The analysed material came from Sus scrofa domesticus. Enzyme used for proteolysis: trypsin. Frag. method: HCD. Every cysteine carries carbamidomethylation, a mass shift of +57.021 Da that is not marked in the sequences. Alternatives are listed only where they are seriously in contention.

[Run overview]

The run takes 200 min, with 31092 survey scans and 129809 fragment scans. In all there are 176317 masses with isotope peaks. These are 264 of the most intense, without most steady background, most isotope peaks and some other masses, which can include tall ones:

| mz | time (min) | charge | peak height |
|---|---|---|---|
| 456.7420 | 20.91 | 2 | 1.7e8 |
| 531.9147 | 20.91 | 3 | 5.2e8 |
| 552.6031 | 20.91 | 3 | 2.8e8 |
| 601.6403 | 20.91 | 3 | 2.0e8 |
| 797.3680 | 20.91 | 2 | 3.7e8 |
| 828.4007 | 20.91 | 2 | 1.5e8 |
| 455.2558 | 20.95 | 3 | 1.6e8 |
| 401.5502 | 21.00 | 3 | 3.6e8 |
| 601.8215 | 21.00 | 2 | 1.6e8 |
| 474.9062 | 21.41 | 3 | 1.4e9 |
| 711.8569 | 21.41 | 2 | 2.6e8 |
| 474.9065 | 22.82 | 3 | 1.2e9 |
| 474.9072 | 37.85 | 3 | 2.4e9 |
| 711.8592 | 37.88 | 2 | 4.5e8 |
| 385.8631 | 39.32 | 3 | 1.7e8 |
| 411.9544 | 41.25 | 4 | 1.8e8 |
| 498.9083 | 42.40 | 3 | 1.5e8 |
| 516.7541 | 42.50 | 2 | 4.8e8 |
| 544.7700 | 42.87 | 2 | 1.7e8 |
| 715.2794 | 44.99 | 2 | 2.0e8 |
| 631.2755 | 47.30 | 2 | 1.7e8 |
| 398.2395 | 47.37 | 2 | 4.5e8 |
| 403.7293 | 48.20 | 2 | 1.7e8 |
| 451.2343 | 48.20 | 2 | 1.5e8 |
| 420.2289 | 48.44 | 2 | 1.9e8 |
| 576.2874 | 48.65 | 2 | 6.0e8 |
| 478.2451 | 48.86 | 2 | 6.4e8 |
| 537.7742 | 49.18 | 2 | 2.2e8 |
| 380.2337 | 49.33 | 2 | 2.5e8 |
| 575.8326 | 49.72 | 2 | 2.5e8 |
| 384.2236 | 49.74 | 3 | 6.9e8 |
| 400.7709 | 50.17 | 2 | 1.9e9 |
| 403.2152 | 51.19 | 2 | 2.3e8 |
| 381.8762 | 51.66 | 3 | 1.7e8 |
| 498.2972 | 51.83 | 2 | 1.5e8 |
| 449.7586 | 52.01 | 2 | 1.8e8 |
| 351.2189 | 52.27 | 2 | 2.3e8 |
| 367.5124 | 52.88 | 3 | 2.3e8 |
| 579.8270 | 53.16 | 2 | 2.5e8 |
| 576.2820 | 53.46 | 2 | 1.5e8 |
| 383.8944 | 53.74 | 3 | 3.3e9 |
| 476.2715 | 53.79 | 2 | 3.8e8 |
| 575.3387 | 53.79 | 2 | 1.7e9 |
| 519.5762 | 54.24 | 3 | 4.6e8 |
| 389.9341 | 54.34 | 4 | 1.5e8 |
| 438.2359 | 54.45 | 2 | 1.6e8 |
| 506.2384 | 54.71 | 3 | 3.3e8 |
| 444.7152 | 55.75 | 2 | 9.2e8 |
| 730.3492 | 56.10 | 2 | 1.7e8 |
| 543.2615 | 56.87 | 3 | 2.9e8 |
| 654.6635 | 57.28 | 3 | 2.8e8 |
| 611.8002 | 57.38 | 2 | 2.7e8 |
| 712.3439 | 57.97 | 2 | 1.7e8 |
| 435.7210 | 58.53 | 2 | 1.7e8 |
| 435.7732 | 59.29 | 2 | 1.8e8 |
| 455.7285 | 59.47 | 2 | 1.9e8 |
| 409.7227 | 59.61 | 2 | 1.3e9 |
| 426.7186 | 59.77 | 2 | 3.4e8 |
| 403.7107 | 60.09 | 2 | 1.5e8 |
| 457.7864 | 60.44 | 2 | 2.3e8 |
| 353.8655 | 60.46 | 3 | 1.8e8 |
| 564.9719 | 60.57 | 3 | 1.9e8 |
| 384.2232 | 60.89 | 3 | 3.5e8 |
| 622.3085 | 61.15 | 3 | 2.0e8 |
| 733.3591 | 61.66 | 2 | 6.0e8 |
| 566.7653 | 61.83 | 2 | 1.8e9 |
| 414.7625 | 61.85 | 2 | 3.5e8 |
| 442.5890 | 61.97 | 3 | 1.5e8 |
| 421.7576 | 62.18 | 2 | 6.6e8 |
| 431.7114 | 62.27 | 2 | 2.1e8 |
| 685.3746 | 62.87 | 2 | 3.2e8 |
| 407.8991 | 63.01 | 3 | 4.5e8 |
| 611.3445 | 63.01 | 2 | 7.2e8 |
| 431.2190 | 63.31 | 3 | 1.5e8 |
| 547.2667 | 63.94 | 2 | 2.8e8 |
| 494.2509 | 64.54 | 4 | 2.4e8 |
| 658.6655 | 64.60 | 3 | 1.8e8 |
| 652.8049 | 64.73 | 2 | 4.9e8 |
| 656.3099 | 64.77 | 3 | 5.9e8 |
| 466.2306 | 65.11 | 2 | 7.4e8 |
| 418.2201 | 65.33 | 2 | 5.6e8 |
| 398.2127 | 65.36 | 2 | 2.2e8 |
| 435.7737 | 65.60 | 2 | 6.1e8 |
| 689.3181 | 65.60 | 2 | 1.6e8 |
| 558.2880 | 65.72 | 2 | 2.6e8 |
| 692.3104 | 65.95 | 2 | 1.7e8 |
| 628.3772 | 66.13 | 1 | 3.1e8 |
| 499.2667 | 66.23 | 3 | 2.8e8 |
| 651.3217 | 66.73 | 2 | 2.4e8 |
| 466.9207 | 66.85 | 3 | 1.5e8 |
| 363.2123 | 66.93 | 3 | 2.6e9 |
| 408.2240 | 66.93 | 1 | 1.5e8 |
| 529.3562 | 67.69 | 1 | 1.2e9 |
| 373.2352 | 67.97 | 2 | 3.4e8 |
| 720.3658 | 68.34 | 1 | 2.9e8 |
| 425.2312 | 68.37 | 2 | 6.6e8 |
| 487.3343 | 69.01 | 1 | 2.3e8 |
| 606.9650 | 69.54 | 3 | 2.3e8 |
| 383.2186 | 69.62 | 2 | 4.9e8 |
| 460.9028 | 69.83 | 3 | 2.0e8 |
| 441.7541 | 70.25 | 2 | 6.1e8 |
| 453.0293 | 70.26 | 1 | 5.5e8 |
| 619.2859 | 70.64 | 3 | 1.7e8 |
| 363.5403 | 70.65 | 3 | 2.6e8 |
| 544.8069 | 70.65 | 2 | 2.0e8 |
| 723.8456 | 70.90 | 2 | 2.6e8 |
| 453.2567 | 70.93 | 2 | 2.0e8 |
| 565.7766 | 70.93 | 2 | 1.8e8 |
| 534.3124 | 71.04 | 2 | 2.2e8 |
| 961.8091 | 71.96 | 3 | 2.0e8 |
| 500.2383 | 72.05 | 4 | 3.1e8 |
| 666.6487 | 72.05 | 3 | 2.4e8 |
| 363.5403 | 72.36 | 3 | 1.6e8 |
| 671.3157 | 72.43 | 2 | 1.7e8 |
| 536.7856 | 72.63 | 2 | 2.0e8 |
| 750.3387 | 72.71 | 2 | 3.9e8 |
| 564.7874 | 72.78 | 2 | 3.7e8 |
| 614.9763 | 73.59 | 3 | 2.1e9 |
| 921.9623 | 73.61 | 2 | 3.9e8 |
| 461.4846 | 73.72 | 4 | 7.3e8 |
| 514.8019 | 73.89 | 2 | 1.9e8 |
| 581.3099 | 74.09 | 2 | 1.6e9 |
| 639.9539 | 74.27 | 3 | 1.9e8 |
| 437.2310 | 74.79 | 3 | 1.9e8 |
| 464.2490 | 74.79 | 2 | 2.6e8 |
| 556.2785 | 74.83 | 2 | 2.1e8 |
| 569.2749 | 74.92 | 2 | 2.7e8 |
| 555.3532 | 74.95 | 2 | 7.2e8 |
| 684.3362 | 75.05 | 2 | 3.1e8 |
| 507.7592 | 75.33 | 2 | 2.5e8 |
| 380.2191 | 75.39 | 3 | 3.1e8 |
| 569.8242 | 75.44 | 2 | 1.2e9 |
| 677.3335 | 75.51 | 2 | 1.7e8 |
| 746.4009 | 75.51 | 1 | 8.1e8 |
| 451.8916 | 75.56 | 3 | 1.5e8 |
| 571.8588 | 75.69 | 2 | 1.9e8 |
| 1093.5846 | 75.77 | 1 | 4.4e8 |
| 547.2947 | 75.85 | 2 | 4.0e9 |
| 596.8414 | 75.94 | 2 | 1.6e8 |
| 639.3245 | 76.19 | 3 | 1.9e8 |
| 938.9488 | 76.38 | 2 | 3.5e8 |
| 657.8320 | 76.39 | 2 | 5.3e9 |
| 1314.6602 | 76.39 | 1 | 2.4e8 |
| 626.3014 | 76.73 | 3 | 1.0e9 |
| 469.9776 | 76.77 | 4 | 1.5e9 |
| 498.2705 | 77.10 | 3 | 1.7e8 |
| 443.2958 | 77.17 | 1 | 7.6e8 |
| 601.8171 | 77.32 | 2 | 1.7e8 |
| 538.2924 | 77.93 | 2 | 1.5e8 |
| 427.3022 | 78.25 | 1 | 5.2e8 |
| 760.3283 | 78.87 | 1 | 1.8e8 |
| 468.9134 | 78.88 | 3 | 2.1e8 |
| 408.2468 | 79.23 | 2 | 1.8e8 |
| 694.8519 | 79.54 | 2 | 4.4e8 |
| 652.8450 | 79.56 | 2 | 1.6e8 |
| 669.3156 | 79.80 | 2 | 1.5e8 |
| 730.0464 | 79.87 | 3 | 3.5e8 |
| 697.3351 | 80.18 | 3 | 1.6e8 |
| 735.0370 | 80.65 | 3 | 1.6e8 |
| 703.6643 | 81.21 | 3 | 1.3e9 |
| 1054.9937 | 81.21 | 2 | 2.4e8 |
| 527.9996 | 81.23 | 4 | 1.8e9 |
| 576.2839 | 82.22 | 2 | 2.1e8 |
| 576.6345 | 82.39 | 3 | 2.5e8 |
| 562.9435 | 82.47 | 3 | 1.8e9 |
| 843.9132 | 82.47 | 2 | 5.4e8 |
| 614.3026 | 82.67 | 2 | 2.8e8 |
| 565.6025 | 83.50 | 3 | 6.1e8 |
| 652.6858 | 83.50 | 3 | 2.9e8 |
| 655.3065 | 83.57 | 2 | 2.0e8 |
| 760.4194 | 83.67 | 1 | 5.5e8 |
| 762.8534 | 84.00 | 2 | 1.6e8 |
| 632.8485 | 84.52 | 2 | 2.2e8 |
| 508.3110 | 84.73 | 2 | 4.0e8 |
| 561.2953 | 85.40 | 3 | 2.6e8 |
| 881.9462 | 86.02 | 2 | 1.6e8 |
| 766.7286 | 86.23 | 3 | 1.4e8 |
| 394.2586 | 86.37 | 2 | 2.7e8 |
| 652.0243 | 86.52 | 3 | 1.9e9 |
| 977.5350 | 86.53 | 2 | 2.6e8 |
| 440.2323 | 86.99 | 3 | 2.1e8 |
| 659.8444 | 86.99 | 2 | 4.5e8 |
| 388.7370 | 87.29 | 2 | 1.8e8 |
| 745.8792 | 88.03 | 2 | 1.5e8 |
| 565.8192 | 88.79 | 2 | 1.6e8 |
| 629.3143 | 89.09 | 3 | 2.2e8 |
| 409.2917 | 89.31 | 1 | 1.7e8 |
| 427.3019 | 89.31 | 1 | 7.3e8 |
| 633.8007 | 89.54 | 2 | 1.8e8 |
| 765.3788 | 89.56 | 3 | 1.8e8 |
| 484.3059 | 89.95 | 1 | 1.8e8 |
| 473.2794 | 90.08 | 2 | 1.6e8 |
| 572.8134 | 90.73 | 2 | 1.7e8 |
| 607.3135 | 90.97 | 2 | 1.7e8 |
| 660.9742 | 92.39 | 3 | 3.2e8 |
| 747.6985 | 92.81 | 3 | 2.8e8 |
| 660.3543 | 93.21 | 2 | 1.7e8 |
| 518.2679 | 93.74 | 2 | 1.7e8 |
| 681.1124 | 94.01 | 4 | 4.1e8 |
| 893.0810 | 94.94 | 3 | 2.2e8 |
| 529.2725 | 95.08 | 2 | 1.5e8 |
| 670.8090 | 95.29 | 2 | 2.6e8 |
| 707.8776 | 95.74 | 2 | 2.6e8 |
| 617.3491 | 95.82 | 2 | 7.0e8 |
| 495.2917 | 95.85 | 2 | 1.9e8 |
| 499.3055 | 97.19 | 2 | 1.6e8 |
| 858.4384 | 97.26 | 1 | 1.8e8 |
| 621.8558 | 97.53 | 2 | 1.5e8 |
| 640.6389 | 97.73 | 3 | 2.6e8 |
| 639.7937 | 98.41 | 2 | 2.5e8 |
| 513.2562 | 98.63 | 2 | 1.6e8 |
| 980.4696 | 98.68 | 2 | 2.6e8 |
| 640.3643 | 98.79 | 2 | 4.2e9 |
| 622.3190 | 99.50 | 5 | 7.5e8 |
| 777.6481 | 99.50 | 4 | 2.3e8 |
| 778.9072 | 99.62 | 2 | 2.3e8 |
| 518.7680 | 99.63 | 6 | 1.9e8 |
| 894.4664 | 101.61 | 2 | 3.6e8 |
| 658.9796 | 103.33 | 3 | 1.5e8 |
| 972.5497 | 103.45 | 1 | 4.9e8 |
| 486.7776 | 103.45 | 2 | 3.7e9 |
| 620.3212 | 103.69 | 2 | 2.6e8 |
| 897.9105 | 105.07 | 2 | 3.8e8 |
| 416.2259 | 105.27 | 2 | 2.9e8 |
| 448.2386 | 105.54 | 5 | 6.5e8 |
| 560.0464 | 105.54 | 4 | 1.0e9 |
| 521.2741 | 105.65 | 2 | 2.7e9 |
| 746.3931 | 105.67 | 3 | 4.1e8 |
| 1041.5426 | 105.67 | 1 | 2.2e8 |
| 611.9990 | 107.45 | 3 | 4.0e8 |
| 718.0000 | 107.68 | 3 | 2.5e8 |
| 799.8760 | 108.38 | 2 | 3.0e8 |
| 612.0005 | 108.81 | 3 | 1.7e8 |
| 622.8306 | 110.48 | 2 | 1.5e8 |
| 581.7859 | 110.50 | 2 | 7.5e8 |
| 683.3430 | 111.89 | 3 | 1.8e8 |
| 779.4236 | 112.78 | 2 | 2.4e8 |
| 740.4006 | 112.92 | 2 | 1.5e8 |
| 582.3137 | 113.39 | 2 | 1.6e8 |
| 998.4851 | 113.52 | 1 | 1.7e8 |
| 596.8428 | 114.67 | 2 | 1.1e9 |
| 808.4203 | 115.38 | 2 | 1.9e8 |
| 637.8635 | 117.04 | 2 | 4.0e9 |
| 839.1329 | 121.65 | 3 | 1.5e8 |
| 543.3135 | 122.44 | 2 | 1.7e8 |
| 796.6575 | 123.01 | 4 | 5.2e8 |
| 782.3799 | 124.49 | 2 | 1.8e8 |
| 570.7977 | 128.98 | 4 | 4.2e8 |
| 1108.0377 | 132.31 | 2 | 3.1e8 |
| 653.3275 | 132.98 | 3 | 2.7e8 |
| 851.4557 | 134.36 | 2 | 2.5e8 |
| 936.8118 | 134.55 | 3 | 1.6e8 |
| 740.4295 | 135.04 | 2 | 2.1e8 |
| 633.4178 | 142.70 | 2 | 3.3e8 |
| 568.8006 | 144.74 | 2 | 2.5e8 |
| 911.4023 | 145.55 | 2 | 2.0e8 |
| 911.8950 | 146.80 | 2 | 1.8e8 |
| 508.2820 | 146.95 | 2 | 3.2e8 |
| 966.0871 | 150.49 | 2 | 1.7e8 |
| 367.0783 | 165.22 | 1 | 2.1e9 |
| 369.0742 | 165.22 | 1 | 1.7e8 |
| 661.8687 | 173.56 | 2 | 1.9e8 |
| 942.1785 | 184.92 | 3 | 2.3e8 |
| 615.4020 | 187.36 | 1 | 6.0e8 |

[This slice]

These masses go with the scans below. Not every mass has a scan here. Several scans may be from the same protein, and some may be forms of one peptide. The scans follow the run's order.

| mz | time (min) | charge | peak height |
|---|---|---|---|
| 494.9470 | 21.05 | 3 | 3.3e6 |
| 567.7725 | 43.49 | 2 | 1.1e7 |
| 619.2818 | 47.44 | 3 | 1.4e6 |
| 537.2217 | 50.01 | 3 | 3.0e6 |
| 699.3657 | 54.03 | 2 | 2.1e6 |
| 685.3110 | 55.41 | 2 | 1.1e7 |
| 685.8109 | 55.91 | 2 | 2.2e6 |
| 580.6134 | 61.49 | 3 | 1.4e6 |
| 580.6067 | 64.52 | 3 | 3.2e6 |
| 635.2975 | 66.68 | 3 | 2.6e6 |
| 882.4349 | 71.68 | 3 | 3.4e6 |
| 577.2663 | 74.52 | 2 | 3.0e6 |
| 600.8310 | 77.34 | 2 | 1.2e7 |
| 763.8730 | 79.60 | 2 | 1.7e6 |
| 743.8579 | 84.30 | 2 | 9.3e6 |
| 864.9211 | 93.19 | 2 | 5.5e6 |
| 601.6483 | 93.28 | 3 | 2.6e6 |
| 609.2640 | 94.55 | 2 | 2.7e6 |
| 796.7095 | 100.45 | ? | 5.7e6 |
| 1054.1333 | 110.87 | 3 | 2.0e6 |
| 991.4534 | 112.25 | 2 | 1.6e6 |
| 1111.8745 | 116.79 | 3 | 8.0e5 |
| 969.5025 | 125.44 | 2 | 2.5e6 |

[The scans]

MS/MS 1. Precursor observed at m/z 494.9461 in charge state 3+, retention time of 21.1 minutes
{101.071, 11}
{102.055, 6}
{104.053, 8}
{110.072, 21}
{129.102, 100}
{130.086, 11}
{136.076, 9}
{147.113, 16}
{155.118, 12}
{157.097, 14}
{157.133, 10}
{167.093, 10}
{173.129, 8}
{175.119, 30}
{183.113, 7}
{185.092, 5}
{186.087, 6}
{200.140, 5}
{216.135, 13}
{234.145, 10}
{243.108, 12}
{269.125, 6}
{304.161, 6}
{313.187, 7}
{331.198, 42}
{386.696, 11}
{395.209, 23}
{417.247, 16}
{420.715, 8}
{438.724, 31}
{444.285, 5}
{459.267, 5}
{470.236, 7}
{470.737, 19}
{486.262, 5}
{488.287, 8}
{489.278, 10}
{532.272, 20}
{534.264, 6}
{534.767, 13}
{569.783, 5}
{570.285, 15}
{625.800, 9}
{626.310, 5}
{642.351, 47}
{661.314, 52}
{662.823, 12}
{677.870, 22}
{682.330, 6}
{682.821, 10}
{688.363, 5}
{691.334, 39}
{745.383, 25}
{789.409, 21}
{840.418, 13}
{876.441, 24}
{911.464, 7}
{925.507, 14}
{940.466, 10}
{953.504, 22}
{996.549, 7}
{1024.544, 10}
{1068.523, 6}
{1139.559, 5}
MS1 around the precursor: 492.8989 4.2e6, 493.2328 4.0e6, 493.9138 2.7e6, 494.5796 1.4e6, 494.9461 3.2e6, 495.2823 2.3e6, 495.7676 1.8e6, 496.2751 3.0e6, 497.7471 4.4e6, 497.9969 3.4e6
Peptide call: KAPLRDETQLPSK (0.99)
Peak identities:
147.11 → y1
234.15 → y2
331.20 → y3
444.29 → y4
642.35 → y11^2+
677.87 → y12^2+
200.14 → b2
129.10 → y1-H2O
130.09 → y1-NH3
216.14 → y2-H2O
313.19 → y3-H2O
157.10 → y3-H2O^2+
183.11 → b2-NH3
101.07 → Q immonium
102.06 → E immonium

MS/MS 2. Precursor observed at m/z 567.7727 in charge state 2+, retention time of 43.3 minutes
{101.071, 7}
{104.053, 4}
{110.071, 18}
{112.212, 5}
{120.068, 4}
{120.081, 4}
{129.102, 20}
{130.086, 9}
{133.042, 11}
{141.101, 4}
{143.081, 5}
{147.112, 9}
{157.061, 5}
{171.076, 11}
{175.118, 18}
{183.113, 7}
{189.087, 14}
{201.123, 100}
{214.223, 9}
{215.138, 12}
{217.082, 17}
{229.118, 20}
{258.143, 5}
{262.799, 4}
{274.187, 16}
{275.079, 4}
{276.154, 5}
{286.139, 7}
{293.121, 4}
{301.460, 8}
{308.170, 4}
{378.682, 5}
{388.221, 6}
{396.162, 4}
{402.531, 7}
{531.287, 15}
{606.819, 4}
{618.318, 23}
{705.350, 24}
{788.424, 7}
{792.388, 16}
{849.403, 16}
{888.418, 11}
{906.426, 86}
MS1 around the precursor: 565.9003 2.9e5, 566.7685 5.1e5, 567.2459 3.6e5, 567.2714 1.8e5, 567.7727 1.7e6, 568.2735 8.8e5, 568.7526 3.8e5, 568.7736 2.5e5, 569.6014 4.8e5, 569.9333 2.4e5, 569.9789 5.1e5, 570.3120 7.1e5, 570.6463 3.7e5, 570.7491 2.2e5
Peptide call: DLGGSSSGAEVR (0.99)
Peak identities:
175.12 → y1
274.19 → y2
531.29 → y5
618.32 → y6
705.35 → y7
792.39 → y8
849.40 → y9
906.43 → y10
229.12 → b2
286.14 → b3
888.42 → y10-H2O
201.12 → a2
258.14 → a3

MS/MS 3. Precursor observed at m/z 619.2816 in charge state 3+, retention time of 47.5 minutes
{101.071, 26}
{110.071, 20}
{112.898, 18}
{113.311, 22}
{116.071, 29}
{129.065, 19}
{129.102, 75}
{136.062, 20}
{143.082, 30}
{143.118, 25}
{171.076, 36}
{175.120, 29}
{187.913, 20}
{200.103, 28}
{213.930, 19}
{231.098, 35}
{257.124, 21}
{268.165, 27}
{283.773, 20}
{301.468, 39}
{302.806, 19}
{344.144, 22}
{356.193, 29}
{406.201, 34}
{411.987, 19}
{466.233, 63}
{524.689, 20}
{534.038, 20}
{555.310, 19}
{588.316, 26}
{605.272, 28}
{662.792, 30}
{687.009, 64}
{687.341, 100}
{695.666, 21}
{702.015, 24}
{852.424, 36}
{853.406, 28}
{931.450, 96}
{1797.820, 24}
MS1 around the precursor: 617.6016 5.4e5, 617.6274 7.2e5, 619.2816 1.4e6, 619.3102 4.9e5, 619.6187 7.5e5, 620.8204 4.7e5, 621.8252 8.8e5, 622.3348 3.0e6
Peptide call: STTELDDYPANKN(deam)GSSR (0.75); alternatively STTELDDYPAN(deam)KNGSSR (0.10); alternatively something unlisted (0.15)
The site of the modification is ambiguous.
Peak identities for the first candidate:
175.12 → y1
406.20 → y4
931.45 → y9
466.23 → y9^2+
605.27 → y11^2+
662.79 → y12^2+
171.08 → b2-H2O
344.14 → int. LDD

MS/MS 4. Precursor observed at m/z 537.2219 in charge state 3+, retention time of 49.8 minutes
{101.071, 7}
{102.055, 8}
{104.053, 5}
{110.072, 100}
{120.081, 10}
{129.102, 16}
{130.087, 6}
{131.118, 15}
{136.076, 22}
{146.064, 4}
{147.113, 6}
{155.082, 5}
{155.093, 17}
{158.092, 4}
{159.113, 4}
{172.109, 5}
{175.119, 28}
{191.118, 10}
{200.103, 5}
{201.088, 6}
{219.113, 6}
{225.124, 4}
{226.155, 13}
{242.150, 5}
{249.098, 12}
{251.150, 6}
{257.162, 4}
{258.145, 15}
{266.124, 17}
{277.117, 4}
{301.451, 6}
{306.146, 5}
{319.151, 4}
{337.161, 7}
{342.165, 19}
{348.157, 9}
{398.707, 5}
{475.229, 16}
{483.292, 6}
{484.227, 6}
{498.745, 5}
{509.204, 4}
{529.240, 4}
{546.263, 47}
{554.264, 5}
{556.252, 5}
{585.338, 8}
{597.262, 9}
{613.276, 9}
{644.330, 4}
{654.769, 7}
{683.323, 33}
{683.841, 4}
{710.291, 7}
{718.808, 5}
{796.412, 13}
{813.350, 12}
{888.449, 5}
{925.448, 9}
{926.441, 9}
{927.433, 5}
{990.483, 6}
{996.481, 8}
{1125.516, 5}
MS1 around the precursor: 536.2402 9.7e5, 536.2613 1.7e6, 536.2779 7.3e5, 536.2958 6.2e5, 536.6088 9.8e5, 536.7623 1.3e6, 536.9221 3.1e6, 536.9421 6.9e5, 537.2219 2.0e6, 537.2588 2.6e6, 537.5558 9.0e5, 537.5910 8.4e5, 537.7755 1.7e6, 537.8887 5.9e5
Peptide call: (ac)-MQDHNRDDMSYR (0.90)
Peak identities:
175.12 → y1
556.25 → y4
597.26 → y9^2+
654.77 → y10^2+
718.81 → y11^2+
158.09 → y1-NH3
710.29 → y11-NH3^2+
146.06 → a1
101.07 → Q immonium
104.05 → M immonium
110.07 → H immonium
136.08 → Y immonium

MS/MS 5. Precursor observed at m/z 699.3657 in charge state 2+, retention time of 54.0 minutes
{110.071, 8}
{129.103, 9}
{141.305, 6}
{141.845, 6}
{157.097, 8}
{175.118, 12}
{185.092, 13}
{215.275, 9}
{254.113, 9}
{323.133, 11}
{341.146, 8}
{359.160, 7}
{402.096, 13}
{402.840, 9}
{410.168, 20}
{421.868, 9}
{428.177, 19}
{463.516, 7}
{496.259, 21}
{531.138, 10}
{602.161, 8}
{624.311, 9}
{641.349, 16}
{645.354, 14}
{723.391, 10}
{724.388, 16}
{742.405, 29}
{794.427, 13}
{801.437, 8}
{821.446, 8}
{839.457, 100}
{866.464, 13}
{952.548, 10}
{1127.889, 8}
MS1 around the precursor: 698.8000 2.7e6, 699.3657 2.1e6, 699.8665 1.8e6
Peptide call: SPSSSIPPPSAGSVK (0.90)
Peak identities:
645.35 → y7
742.41 → y8
839.46 → y9
952.55 → y10
185.09 → b2
359.16 → b4
129.10 → y1-H2O
724.39 → y8-H2O
821.45 → y9-H2O
254.11 → b3-H2O
341.15 → b4-H2O
428.18 → b5-H2O
157.10 → a2

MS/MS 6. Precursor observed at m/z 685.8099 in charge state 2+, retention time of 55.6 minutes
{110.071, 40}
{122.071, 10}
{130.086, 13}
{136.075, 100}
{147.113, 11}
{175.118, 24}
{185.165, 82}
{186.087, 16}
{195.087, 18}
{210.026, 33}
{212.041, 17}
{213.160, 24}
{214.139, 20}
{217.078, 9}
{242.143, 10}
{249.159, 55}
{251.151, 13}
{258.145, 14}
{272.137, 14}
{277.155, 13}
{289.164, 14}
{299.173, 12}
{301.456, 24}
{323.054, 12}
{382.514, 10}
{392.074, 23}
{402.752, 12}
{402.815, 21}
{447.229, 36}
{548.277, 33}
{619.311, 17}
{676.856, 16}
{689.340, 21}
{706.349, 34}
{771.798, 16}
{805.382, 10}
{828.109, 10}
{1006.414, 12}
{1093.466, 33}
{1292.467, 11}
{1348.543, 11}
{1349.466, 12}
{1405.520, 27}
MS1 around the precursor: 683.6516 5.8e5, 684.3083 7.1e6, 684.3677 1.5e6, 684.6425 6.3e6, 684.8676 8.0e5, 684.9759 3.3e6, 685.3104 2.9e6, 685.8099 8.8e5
Peptide call: LYSSDDGLNEEK isolated at M+1 (0.80); alternatively something unlisted (0.20)
Peak identities:
147.11 → y1
689.34 → y6
1093.47 → y10
277.16 → b2
130.09 → y1-NH3
258.15 → y2-H2O
249.16 → a2
136.08 → Y immonium

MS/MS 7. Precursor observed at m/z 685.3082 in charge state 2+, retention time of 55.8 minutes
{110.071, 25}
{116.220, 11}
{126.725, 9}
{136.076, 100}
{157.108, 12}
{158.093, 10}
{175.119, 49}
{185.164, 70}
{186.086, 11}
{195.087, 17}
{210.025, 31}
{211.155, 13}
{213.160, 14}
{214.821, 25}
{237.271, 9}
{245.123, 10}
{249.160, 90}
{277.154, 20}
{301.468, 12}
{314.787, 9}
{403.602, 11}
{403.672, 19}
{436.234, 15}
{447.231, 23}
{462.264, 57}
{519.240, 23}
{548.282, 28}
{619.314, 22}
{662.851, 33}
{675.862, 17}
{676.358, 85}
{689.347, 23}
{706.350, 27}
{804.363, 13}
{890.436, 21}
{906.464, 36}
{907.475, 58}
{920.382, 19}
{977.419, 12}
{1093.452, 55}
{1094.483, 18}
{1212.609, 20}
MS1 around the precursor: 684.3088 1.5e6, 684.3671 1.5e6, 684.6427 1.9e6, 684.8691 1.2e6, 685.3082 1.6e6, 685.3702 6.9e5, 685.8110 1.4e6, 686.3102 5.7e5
Peptide call: LYSSDDGLNEEK (0.90)
Peak identities:
519.24 → y4
689.35 → y6
804.36 → y7
1093.45 → y10
277.15 → b2
1094.48 → b10
249.16 → a2
136.08 → Y immonium

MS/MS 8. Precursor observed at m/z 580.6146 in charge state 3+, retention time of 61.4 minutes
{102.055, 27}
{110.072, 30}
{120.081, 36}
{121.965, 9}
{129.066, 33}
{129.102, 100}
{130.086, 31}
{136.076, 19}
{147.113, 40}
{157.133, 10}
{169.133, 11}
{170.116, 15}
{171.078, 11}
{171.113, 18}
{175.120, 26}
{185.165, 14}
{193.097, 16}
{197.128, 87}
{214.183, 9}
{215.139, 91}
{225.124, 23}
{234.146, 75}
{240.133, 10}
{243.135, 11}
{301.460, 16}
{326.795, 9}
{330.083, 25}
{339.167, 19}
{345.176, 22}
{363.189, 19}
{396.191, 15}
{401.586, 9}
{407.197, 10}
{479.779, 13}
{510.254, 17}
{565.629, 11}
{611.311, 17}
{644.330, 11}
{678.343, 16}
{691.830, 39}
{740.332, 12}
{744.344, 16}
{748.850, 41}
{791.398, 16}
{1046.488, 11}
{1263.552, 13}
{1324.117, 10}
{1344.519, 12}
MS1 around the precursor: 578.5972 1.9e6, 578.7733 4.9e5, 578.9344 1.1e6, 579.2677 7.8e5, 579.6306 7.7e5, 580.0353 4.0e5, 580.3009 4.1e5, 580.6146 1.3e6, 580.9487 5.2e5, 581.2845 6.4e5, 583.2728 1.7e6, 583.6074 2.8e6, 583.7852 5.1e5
Peptide call: EINGIRDESNTFESK isolated at M+1 (0.99)
Peak identities:
147.11 → y1
234.15 → y2
363.19 → y3
510.25 → y4
611.31 → y5
691.83 → y12^2+
748.85 → y13^2+
243.14 → b2
129.10 → y1-H2O
130.09 → y1-NH3
345.18 → y3-H2O
740.33 → y13-NH3^2+
225.12 → b2-H2O
339.17 → b3-H2O
396.19 → b4-H2O
744.34 → b13-H2O^2+
102.06 → a1
215.14 → a2
171.11 → int. GI
120.08 → F immonium

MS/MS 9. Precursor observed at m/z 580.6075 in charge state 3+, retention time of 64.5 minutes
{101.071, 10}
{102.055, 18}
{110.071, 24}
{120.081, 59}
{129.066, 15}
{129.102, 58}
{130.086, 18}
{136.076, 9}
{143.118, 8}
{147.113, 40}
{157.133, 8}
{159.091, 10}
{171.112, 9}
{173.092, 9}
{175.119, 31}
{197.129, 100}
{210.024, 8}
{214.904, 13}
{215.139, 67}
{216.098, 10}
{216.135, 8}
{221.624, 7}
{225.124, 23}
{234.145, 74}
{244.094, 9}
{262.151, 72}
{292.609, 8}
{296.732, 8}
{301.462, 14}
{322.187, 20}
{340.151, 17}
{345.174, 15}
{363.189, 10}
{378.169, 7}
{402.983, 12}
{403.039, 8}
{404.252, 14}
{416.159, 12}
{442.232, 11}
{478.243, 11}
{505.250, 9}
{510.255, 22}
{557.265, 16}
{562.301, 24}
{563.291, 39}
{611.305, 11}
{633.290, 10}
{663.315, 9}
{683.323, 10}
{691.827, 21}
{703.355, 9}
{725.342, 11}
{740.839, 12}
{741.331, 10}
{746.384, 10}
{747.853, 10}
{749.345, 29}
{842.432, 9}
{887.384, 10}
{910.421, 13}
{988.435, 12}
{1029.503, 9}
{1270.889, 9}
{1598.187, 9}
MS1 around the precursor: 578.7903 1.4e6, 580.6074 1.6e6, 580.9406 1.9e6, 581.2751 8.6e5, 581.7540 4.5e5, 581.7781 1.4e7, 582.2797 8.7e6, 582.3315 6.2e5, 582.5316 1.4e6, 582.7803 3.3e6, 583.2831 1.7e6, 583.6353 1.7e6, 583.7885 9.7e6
Peptide call: EIN(deam)GIRDESNTFESK (0.90)
Peak identities:
147.11 → y1
234.15 → y2
363.19 → y3
510.26 → y4
611.31 → y5
725.34 → y6
663.32 → y11^2+
691.83 → y12^2+
749.35 → y13^2+
129.10 → y1-H2O
130.09 → y1-NH3
216.14 → y2-H2O
345.17 → y3-H2O
173.09 → y3-H2O^2+
683.32 → y12-NH3^2+
740.84 → y13-NH3^2+
225.12 → b2-H2O
340.15 → b3-H2O
910.42 → b8-H2O
102.06 → a1
215.14 → a2
143.12 → int. GI-CO
171.11 → int. GI
216.10 → int. NT
378.17 → int. TFE
120.08 → F immonium

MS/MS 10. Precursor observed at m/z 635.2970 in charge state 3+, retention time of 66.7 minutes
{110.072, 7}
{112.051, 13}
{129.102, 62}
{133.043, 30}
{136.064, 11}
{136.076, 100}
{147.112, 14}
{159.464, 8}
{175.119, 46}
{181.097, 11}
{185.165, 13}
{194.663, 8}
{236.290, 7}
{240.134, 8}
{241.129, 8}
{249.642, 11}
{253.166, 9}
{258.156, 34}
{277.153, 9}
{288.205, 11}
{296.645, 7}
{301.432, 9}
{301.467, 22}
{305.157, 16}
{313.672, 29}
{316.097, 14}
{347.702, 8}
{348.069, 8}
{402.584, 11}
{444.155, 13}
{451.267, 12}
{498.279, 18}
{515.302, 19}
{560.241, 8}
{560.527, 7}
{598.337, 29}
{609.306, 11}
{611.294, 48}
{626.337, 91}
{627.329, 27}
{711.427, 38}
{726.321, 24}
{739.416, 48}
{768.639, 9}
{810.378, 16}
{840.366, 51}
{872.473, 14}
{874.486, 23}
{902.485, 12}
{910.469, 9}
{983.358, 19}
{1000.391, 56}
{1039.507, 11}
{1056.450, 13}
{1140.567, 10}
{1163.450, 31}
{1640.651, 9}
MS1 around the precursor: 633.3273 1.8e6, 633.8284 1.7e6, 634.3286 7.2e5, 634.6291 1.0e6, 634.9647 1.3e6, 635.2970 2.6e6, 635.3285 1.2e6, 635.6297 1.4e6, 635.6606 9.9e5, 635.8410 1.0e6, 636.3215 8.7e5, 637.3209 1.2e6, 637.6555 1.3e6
Peptide call: IRNNQLYCNDCYLR isolated at M+2 (0.99)
Peak identities:
175.12 → y1
288.21 → y2
451.27 → y3
611.29 → y4
726.32 → y5
840.37 → y6
1000.39 → y7
1163.45 → y8
498.28 → b4
249.64 → b4^2+
626.34 → b5
313.67 → b5^2+
739.42 → b6
902.49 → b7
983.36 → y7-NH3
253.17 → b2-NH3
241.13 → b4-NH3^2+
609.31 → b5-NH3
305.16 → b5-NH3^2+
598.34 → a5
711.43 → a6
874.49 → a7
277.15 → int. LY
133.04 → C(cam) immonium
136.08 → Y immonium

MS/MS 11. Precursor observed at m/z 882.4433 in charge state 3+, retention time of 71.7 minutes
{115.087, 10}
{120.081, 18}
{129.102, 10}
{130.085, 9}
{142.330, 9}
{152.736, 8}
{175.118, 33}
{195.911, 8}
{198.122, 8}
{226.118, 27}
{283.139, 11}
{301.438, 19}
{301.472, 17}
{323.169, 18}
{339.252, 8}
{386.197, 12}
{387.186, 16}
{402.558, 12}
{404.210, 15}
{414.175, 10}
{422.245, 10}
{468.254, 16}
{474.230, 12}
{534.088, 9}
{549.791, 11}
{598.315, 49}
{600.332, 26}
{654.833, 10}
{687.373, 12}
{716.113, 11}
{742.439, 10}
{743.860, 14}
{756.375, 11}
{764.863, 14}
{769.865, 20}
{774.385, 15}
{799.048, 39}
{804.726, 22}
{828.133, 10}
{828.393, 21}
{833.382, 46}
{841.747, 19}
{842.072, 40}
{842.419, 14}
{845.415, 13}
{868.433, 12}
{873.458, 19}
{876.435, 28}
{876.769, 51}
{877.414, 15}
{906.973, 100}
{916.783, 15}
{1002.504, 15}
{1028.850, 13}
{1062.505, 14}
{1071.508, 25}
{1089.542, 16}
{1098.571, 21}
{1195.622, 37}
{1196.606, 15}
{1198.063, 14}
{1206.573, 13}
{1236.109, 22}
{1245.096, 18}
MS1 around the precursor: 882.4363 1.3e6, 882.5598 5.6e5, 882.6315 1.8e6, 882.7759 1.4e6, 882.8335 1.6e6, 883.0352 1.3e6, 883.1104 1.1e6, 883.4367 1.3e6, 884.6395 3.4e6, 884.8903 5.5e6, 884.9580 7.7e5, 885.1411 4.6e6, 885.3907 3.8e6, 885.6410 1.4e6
Peptide call: RPVDSYDIPKREEESSGLLPSDR (0.90)
Peak identities:
175.12 → y1
474.23 → y4
906.97 → y16^2+
1089.54 → y19^2+
1196.61 → y21^2+
1245.10 → y22^2+
468.25 → b4
833.38 → b7
1236.11 → b22^2+
226.12 → b4-NH3^2+
876.44 → parent-H2O^3+
876.77 → parent-NH3^3+

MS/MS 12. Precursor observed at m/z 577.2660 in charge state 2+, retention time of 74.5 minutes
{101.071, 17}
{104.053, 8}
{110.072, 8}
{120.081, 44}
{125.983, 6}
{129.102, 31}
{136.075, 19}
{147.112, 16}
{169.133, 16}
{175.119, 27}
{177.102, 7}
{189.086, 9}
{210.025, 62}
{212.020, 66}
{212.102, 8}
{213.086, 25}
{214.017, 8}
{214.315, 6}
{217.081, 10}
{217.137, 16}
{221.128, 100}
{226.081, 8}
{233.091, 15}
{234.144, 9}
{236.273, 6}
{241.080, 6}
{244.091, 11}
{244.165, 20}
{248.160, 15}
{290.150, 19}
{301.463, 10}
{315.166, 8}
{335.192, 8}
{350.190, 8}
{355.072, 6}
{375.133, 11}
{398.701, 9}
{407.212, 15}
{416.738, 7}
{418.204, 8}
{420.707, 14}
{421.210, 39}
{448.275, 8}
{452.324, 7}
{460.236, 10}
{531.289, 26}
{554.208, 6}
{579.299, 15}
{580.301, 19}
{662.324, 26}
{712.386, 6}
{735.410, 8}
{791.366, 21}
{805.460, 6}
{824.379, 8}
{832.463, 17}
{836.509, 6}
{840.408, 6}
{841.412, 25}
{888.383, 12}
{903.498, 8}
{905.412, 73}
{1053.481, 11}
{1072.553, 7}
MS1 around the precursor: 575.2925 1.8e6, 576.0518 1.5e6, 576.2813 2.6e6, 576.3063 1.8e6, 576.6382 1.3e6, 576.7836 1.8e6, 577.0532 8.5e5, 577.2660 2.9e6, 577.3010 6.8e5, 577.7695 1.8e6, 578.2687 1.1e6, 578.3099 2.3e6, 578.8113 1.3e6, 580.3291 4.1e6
Peptide call: TFNEMLQDR (0.99)
Peak identities:
175.12 → y1
290.15 → y2
418.20 → y3
531.29 → y4
662.32 → y5
791.37 → y6
905.41 → y7
888.38 → y7-NH3
221.13 → a2
375.13 → int. NEM
101.07 → Q immonium
104.05 → M immonium
120.08 → F immonium

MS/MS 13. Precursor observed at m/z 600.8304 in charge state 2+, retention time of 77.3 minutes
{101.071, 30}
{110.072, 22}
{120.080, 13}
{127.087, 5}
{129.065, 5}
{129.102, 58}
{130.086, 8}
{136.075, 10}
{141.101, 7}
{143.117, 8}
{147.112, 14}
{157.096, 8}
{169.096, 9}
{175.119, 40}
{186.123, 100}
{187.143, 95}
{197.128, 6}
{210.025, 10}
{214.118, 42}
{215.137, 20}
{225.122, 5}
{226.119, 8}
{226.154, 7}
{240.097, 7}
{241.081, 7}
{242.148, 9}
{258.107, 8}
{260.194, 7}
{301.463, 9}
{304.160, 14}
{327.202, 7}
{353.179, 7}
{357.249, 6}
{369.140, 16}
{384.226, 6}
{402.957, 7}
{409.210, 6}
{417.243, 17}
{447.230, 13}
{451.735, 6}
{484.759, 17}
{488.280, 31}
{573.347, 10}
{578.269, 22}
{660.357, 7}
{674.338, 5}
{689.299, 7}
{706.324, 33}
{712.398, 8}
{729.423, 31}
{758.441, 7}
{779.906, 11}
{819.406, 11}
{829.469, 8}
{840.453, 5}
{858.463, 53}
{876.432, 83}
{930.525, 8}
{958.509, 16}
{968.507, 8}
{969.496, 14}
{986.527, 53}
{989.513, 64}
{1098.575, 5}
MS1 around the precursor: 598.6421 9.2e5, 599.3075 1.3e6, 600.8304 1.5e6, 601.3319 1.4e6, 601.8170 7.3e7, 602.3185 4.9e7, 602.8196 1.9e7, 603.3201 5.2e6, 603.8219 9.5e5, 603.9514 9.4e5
Peptide call: TLQEQLALER (0.99)
Peak identities:
175.12 → y1
304.16 → y2
417.24 → y3
488.28 → y4
729.42 → y6
858.46 → y7
986.53 → y8
215.14 → b2
712.40 → y6-NH3
840.45 → y7-H2O
968.51 → y8-H2O
969.50 → y8-NH3
484.76 → y8-H2O^2+
197.13 → b2-H2O
187.14 → a2
101.07 → Q immonium
Likely co-fragmented peptide: NVIGLQMGTNR, charge 2, m/z 601.82; its peaks: b2 214.12, b3 327.20, b4 384.23, y4 447.23, y5 578.27, y6 706.32, y7 819.41, y8 876.43, y9 989.51

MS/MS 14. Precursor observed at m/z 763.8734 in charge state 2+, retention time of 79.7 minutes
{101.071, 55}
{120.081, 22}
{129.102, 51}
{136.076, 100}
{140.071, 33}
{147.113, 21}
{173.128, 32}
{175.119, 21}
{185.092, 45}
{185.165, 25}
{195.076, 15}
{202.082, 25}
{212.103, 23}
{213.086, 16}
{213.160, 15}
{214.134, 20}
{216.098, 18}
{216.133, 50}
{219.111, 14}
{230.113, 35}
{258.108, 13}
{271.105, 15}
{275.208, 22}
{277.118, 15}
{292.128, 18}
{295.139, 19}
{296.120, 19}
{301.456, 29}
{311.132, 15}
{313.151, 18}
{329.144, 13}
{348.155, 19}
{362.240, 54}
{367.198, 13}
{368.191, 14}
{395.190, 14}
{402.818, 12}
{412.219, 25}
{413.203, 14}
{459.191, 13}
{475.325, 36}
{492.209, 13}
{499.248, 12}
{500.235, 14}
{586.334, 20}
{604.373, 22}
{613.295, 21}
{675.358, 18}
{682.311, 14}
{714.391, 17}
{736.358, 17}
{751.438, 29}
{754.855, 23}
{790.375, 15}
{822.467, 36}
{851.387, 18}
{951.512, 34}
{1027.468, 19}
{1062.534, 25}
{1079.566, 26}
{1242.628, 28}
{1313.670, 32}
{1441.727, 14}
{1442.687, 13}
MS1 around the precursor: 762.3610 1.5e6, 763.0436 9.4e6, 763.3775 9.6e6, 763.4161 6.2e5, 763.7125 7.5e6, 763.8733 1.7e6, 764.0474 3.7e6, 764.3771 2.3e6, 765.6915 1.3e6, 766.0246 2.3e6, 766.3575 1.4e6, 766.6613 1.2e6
Peptide call: RTSLYDDNSWIR isolated at M+1 (0.25); alternatively something unlisted (0.75)
Peak identities:
175.12 → y1
675.36 → y5
790.38 → y6
736.36 → b6
851.39 → b7
754.86 → parent-NH3^2+
136.08 → Y immonium

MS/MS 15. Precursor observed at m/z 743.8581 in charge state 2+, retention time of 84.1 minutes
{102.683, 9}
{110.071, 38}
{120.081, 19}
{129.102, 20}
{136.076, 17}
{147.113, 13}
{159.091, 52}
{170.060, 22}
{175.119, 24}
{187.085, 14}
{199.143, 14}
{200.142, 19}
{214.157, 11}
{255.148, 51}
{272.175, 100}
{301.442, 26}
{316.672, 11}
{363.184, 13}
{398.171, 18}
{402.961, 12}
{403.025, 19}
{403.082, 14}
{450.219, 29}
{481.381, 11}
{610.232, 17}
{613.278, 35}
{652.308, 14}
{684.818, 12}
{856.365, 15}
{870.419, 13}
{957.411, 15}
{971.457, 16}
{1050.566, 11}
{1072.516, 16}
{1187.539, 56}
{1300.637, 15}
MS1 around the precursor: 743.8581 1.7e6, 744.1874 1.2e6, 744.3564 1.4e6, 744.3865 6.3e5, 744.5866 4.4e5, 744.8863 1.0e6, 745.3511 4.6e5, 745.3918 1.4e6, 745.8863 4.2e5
Peptide call: WIDTTSGIYSSEK (0.99)
Peak identities:
147.11 → y1
363.18 → y3
450.22 → y4
613.28 → y5
870.42 → y8
971.46 → y9
1072.52 → y10
1187.54 → y11
1300.64 → y12
129.10 → y1-H2O
272.18 → a2
136.08 → Y immonium
159.09 → W immonium

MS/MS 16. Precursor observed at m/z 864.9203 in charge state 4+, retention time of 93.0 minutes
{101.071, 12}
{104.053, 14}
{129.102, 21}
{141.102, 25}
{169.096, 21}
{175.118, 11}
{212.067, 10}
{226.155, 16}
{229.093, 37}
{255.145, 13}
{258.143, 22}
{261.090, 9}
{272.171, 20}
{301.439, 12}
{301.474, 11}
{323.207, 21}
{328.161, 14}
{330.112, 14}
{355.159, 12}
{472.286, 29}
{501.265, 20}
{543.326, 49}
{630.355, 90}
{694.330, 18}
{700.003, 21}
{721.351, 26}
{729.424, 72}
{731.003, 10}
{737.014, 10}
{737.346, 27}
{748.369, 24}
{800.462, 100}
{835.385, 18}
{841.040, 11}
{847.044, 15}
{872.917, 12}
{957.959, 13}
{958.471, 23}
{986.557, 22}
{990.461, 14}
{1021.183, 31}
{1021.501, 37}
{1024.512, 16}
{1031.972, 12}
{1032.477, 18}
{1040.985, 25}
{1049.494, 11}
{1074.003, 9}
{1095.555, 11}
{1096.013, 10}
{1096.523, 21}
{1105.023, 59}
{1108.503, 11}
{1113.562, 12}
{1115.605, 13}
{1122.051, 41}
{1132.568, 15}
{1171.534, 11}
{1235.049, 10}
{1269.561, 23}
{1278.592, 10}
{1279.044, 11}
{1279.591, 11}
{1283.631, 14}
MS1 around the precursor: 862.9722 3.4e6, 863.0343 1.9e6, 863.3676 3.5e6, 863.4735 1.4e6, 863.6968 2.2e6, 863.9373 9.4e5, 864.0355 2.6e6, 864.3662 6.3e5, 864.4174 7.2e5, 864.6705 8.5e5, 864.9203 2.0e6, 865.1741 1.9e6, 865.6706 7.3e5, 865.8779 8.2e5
Peptide call: SPMEEQRPASLSSQHSLNTQMESVAVSASLPR isolated at M+2 (0.90)
Peak identities:
175.12 → y1
272.17 → y2
472.29 → y4
543.33 → y5
630.36 → y6
729.42 → y7
800.46 → y8
986.56 → y10
1115.61 → y11
990.46 → b18^2+
1040.99 → b19^2+
694.33 → b19^3+
1105.02 → b20^2+
737.01 → b20^3+
1235.05 → b22^2+
1278.59 → b23^2+
255.15 → y2-NH3
1031.97 → b19-H2O^2+
1032.48 → b19-NH3^2+
1096.01 → b20-H2O^2+
1096.52 → b20-NH3^2+
1269.56 → b23-H2O^2+
141.10 → int. PA-CO
169.10 → int. PA
258.14 → int. SVA
261.09 → int. ME
101.07 → Q immonium
104.05 → M immonium
737.35 → b20^3+ iso1

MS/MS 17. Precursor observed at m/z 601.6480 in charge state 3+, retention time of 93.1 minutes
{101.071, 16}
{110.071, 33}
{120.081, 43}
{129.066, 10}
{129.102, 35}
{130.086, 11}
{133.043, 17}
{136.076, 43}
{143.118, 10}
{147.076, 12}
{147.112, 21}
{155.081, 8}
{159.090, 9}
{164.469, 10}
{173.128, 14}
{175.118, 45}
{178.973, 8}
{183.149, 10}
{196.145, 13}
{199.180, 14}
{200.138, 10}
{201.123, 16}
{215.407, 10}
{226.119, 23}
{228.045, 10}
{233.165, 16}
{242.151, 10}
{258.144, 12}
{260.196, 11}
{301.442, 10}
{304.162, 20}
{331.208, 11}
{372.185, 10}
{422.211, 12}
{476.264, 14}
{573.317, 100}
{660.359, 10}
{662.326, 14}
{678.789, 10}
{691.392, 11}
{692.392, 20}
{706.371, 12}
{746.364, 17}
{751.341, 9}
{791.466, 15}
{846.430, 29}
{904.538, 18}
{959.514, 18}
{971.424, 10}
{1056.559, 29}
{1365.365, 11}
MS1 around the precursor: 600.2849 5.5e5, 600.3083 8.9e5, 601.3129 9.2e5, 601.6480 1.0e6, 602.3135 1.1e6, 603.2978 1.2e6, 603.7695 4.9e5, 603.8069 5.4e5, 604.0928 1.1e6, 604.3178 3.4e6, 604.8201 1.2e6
Peptide call: SSSINKEPICLPGIMR isolated at M+1 (0.90)
Peak identities:
175.12 → y1
476.26 → y4
573.32 → y5
846.43 → y7
959.51 → y8
1056.56 → y9
746.36 → b7
422.21 → b8^2+
147.08 → a2
372.19 → int. NKE
133.04 → C(cam) immonium

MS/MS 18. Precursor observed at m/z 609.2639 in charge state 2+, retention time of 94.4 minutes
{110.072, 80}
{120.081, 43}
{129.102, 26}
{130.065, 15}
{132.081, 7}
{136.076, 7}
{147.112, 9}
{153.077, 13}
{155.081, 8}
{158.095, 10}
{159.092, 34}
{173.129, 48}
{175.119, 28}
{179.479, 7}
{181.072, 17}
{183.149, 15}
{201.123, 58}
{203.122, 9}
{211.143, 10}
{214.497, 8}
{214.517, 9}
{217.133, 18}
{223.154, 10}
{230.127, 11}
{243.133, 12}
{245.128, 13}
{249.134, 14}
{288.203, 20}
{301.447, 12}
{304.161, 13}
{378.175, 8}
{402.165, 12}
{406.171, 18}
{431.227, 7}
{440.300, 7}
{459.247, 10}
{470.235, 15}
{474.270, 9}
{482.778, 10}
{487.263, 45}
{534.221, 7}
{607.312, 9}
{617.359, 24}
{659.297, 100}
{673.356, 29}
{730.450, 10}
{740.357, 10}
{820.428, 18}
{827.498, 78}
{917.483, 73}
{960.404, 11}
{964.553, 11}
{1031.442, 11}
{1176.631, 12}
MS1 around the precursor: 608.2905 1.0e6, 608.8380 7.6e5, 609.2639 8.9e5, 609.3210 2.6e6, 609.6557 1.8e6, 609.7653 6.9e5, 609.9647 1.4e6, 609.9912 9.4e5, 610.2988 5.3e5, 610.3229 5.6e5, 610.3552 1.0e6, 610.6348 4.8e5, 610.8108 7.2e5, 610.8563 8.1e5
Peptide call: WAWDPEEER (0.98)
Peak identities:
175.12 → y1
304.16 → y2
659.30 → y5
960.40 → y7
1031.44 → y8
158.10 → y1-NH3
230.13 → a2
159.09 → W immonium

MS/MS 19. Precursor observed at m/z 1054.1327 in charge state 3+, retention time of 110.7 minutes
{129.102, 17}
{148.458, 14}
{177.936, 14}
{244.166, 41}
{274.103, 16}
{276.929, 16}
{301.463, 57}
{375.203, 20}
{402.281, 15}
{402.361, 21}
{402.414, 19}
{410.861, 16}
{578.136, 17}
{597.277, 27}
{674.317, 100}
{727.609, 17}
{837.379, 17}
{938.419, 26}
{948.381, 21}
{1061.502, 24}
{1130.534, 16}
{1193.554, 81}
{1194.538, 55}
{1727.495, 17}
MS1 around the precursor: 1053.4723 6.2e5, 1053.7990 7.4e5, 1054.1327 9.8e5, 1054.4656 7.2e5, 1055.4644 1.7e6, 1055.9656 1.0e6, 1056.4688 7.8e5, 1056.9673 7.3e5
Peptide call: LPSTLMMSEASSQSEGAEEPGTTYPSDMPK isolated at M+2 (0.60); alternatively something unlisted (0.40)
Peak identities:
244.17 → y2
375.20 → y3
674.32 → y6
837.38 → y7
938.42 → y8
1193.55 → y11
597.28 → y11^2+
1061.50 → b10
129.10 → y1-H2O
1130.53 → b11-H2O
274.10 → int. SEG

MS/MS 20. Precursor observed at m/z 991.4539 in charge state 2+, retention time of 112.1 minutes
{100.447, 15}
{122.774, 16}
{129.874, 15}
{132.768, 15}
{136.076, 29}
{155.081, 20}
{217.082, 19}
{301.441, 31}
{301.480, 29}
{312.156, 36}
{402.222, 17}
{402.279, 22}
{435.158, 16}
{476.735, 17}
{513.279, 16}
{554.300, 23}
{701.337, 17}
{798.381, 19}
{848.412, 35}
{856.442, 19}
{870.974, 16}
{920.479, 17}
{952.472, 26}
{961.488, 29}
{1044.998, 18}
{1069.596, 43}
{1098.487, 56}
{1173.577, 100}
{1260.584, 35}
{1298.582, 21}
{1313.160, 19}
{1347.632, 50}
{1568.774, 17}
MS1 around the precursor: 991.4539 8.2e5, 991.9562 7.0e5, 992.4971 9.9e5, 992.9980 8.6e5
Peptide call: DTLSSMSSPDLTSELGEGR (0.90)
Peak identities:
848.41 → y8
961.49 → y9
1173.58 → y11
1260.58 → y12
1347.63 → y13
217.08 → b2
513.28 → y5-H2O
312.16 → b3-H2O

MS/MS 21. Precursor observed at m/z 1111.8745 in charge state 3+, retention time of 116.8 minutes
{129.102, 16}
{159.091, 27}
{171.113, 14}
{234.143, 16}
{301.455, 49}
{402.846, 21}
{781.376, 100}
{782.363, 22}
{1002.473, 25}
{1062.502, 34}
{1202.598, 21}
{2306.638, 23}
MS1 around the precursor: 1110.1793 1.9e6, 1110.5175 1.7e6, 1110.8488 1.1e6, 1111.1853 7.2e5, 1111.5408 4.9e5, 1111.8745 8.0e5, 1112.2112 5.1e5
Peptide call: REAATSLESGLSWPSPTPPFSAPSQDQATTSK isolated at M+2 (0.60); alternatively something unlisted (0.40)
Peak identities:
234.14 → y2
1062.50 → y10
781.38 → y15^2+
1002.47 → b10
1202.60 → b12
129.10 → y1-H2O
171.11 → int. GL
159.09 → W immonium

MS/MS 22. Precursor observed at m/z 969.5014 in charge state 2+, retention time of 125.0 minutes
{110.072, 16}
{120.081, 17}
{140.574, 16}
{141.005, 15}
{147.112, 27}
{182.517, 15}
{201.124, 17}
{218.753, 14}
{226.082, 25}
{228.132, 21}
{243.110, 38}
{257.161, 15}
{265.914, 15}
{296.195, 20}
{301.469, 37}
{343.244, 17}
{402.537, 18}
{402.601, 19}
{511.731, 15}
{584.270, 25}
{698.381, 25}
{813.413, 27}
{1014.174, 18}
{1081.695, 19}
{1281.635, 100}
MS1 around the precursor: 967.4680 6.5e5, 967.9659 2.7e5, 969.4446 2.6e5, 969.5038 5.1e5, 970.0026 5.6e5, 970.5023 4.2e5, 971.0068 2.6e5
Peptide call: ISINQTPGNSLDFGFTVK (0.90)
Peak identities:
147.11 → y1
698.38 → y6
813.41 → y7
1281.64 → y12
201.12 → b2
296.20 → b3-H2O
120.08 → F immonium

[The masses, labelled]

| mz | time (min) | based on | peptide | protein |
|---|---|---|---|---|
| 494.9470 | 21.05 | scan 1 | KAPLRDETQLPSK | LIM domain 7 (A0A4X1V6M2) |
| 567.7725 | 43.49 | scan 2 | DLGGSSSGAEVR | LIM domain 7 (A0A4X1V6M2) |
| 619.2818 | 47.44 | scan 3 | STTELDDYPANKN(deam)GSSR (site uncertain) | LIM domain 7 (A0A4X1V6M2) |
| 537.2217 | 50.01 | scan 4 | (ac)-MQDHNRDDMSYR | LIM domain 7 (A0A4X1V6M2) |
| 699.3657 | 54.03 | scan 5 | SPSSSIPPPSAGSVK | LIM domain 7 (A0A4X1V6M2) |
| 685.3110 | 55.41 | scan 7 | LYSSDDGLNEEK | LIM domain 7 (A0A4X1V6M2) |
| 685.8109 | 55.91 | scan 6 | LYSSDDGLNEEK isolated at M+1 (uncertain) | LIM domain 7 (A0A4X1V6M2), if the peptide is right |
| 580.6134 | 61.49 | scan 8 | EINGIRDESNTFESK isolated at M+1 | LIM domain 7 (A0A4X1V6M2) |
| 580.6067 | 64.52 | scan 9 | EIN(deam)GIRDESNTFESK | LIM domain 7 (A0A4X1V6M2) |
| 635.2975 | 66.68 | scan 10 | IRNNQLYCNDCYLR isolated at M+2 | LIM domain 7 (A0A4X1V6M2) |
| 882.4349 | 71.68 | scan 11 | RPVDSYDIPKREEESSGLLPSDR | LIM domain 7 (A0A4X1V6M2) |
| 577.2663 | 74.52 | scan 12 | TFNEMLQDR | LIM domain 7 (A0A4X1V6M2) |
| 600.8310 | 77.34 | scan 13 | TLQEQLALER | LIM domain 7 (A0A4X1V6M2) |
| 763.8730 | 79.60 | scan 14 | RTSLYDDNSWIR isolated at M+1 (only a guess) | LIM domain 7 (A0A4X1V6M2), if the peptide is right |
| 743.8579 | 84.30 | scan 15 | WIDTTSGIYSSEK | LIM domain 7 (A0A4X1V6M2) |
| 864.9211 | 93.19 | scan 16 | SPMEEQRPASLSSQHSLNTQMESVAVSASLPR isolated at M+2 | LIM domain 7 (A0A4X1V6M2) |
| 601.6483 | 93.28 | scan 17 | SSSINKEPICLPGIMR isolated at M+1 | LIM domain 7 (A0A4X1V6M2) |
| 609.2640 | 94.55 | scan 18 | WAWDPEEER | LIM domain 7 (A0A4X1V6M2) |
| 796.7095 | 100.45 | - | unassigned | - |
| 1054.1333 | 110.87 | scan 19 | LPSTLMMSEASSQSEGAEEPGTTYPSDMPK isolated at M+2 (uncertain) | LIM domain 7 (A0A4X1V6M2), if the peptide is right |
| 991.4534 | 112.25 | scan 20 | DTLSSMSSPDLTSELGEGR | LIM domain 7 (A0A4X1V6M2) |
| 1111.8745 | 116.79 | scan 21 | REAATSLESGLSWPSPTPPFSAPSQDQATTSK isolated at M+2 (uncertain) | LIM domain 7 (A0A4X1V6M2), if the peptide is right |
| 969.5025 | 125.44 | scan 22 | ISINQTPGNSLDFGFTVK | LIM domain 7 (A0A4X1V6M2) |

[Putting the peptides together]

- Scans 1, 2, 3, 4, 5, 7, 8, 9, 10, 11, 12, 13, 15, 16, 17, 18, 20 and 22: 17 peptides of LIM domain 7 (A0A4X1V6M2). These scans cover residues 231-242, 391-399, 414-425, 465-509, 617-635, 654-671, 745-757, 780-794, 834-842, 944-953, 1006-1028, 1033-1049, 1101-1116, 1171-1185 and 1253-1278 of its 1287 residues. Scans 6, 14, 19 and 21 may belong here too.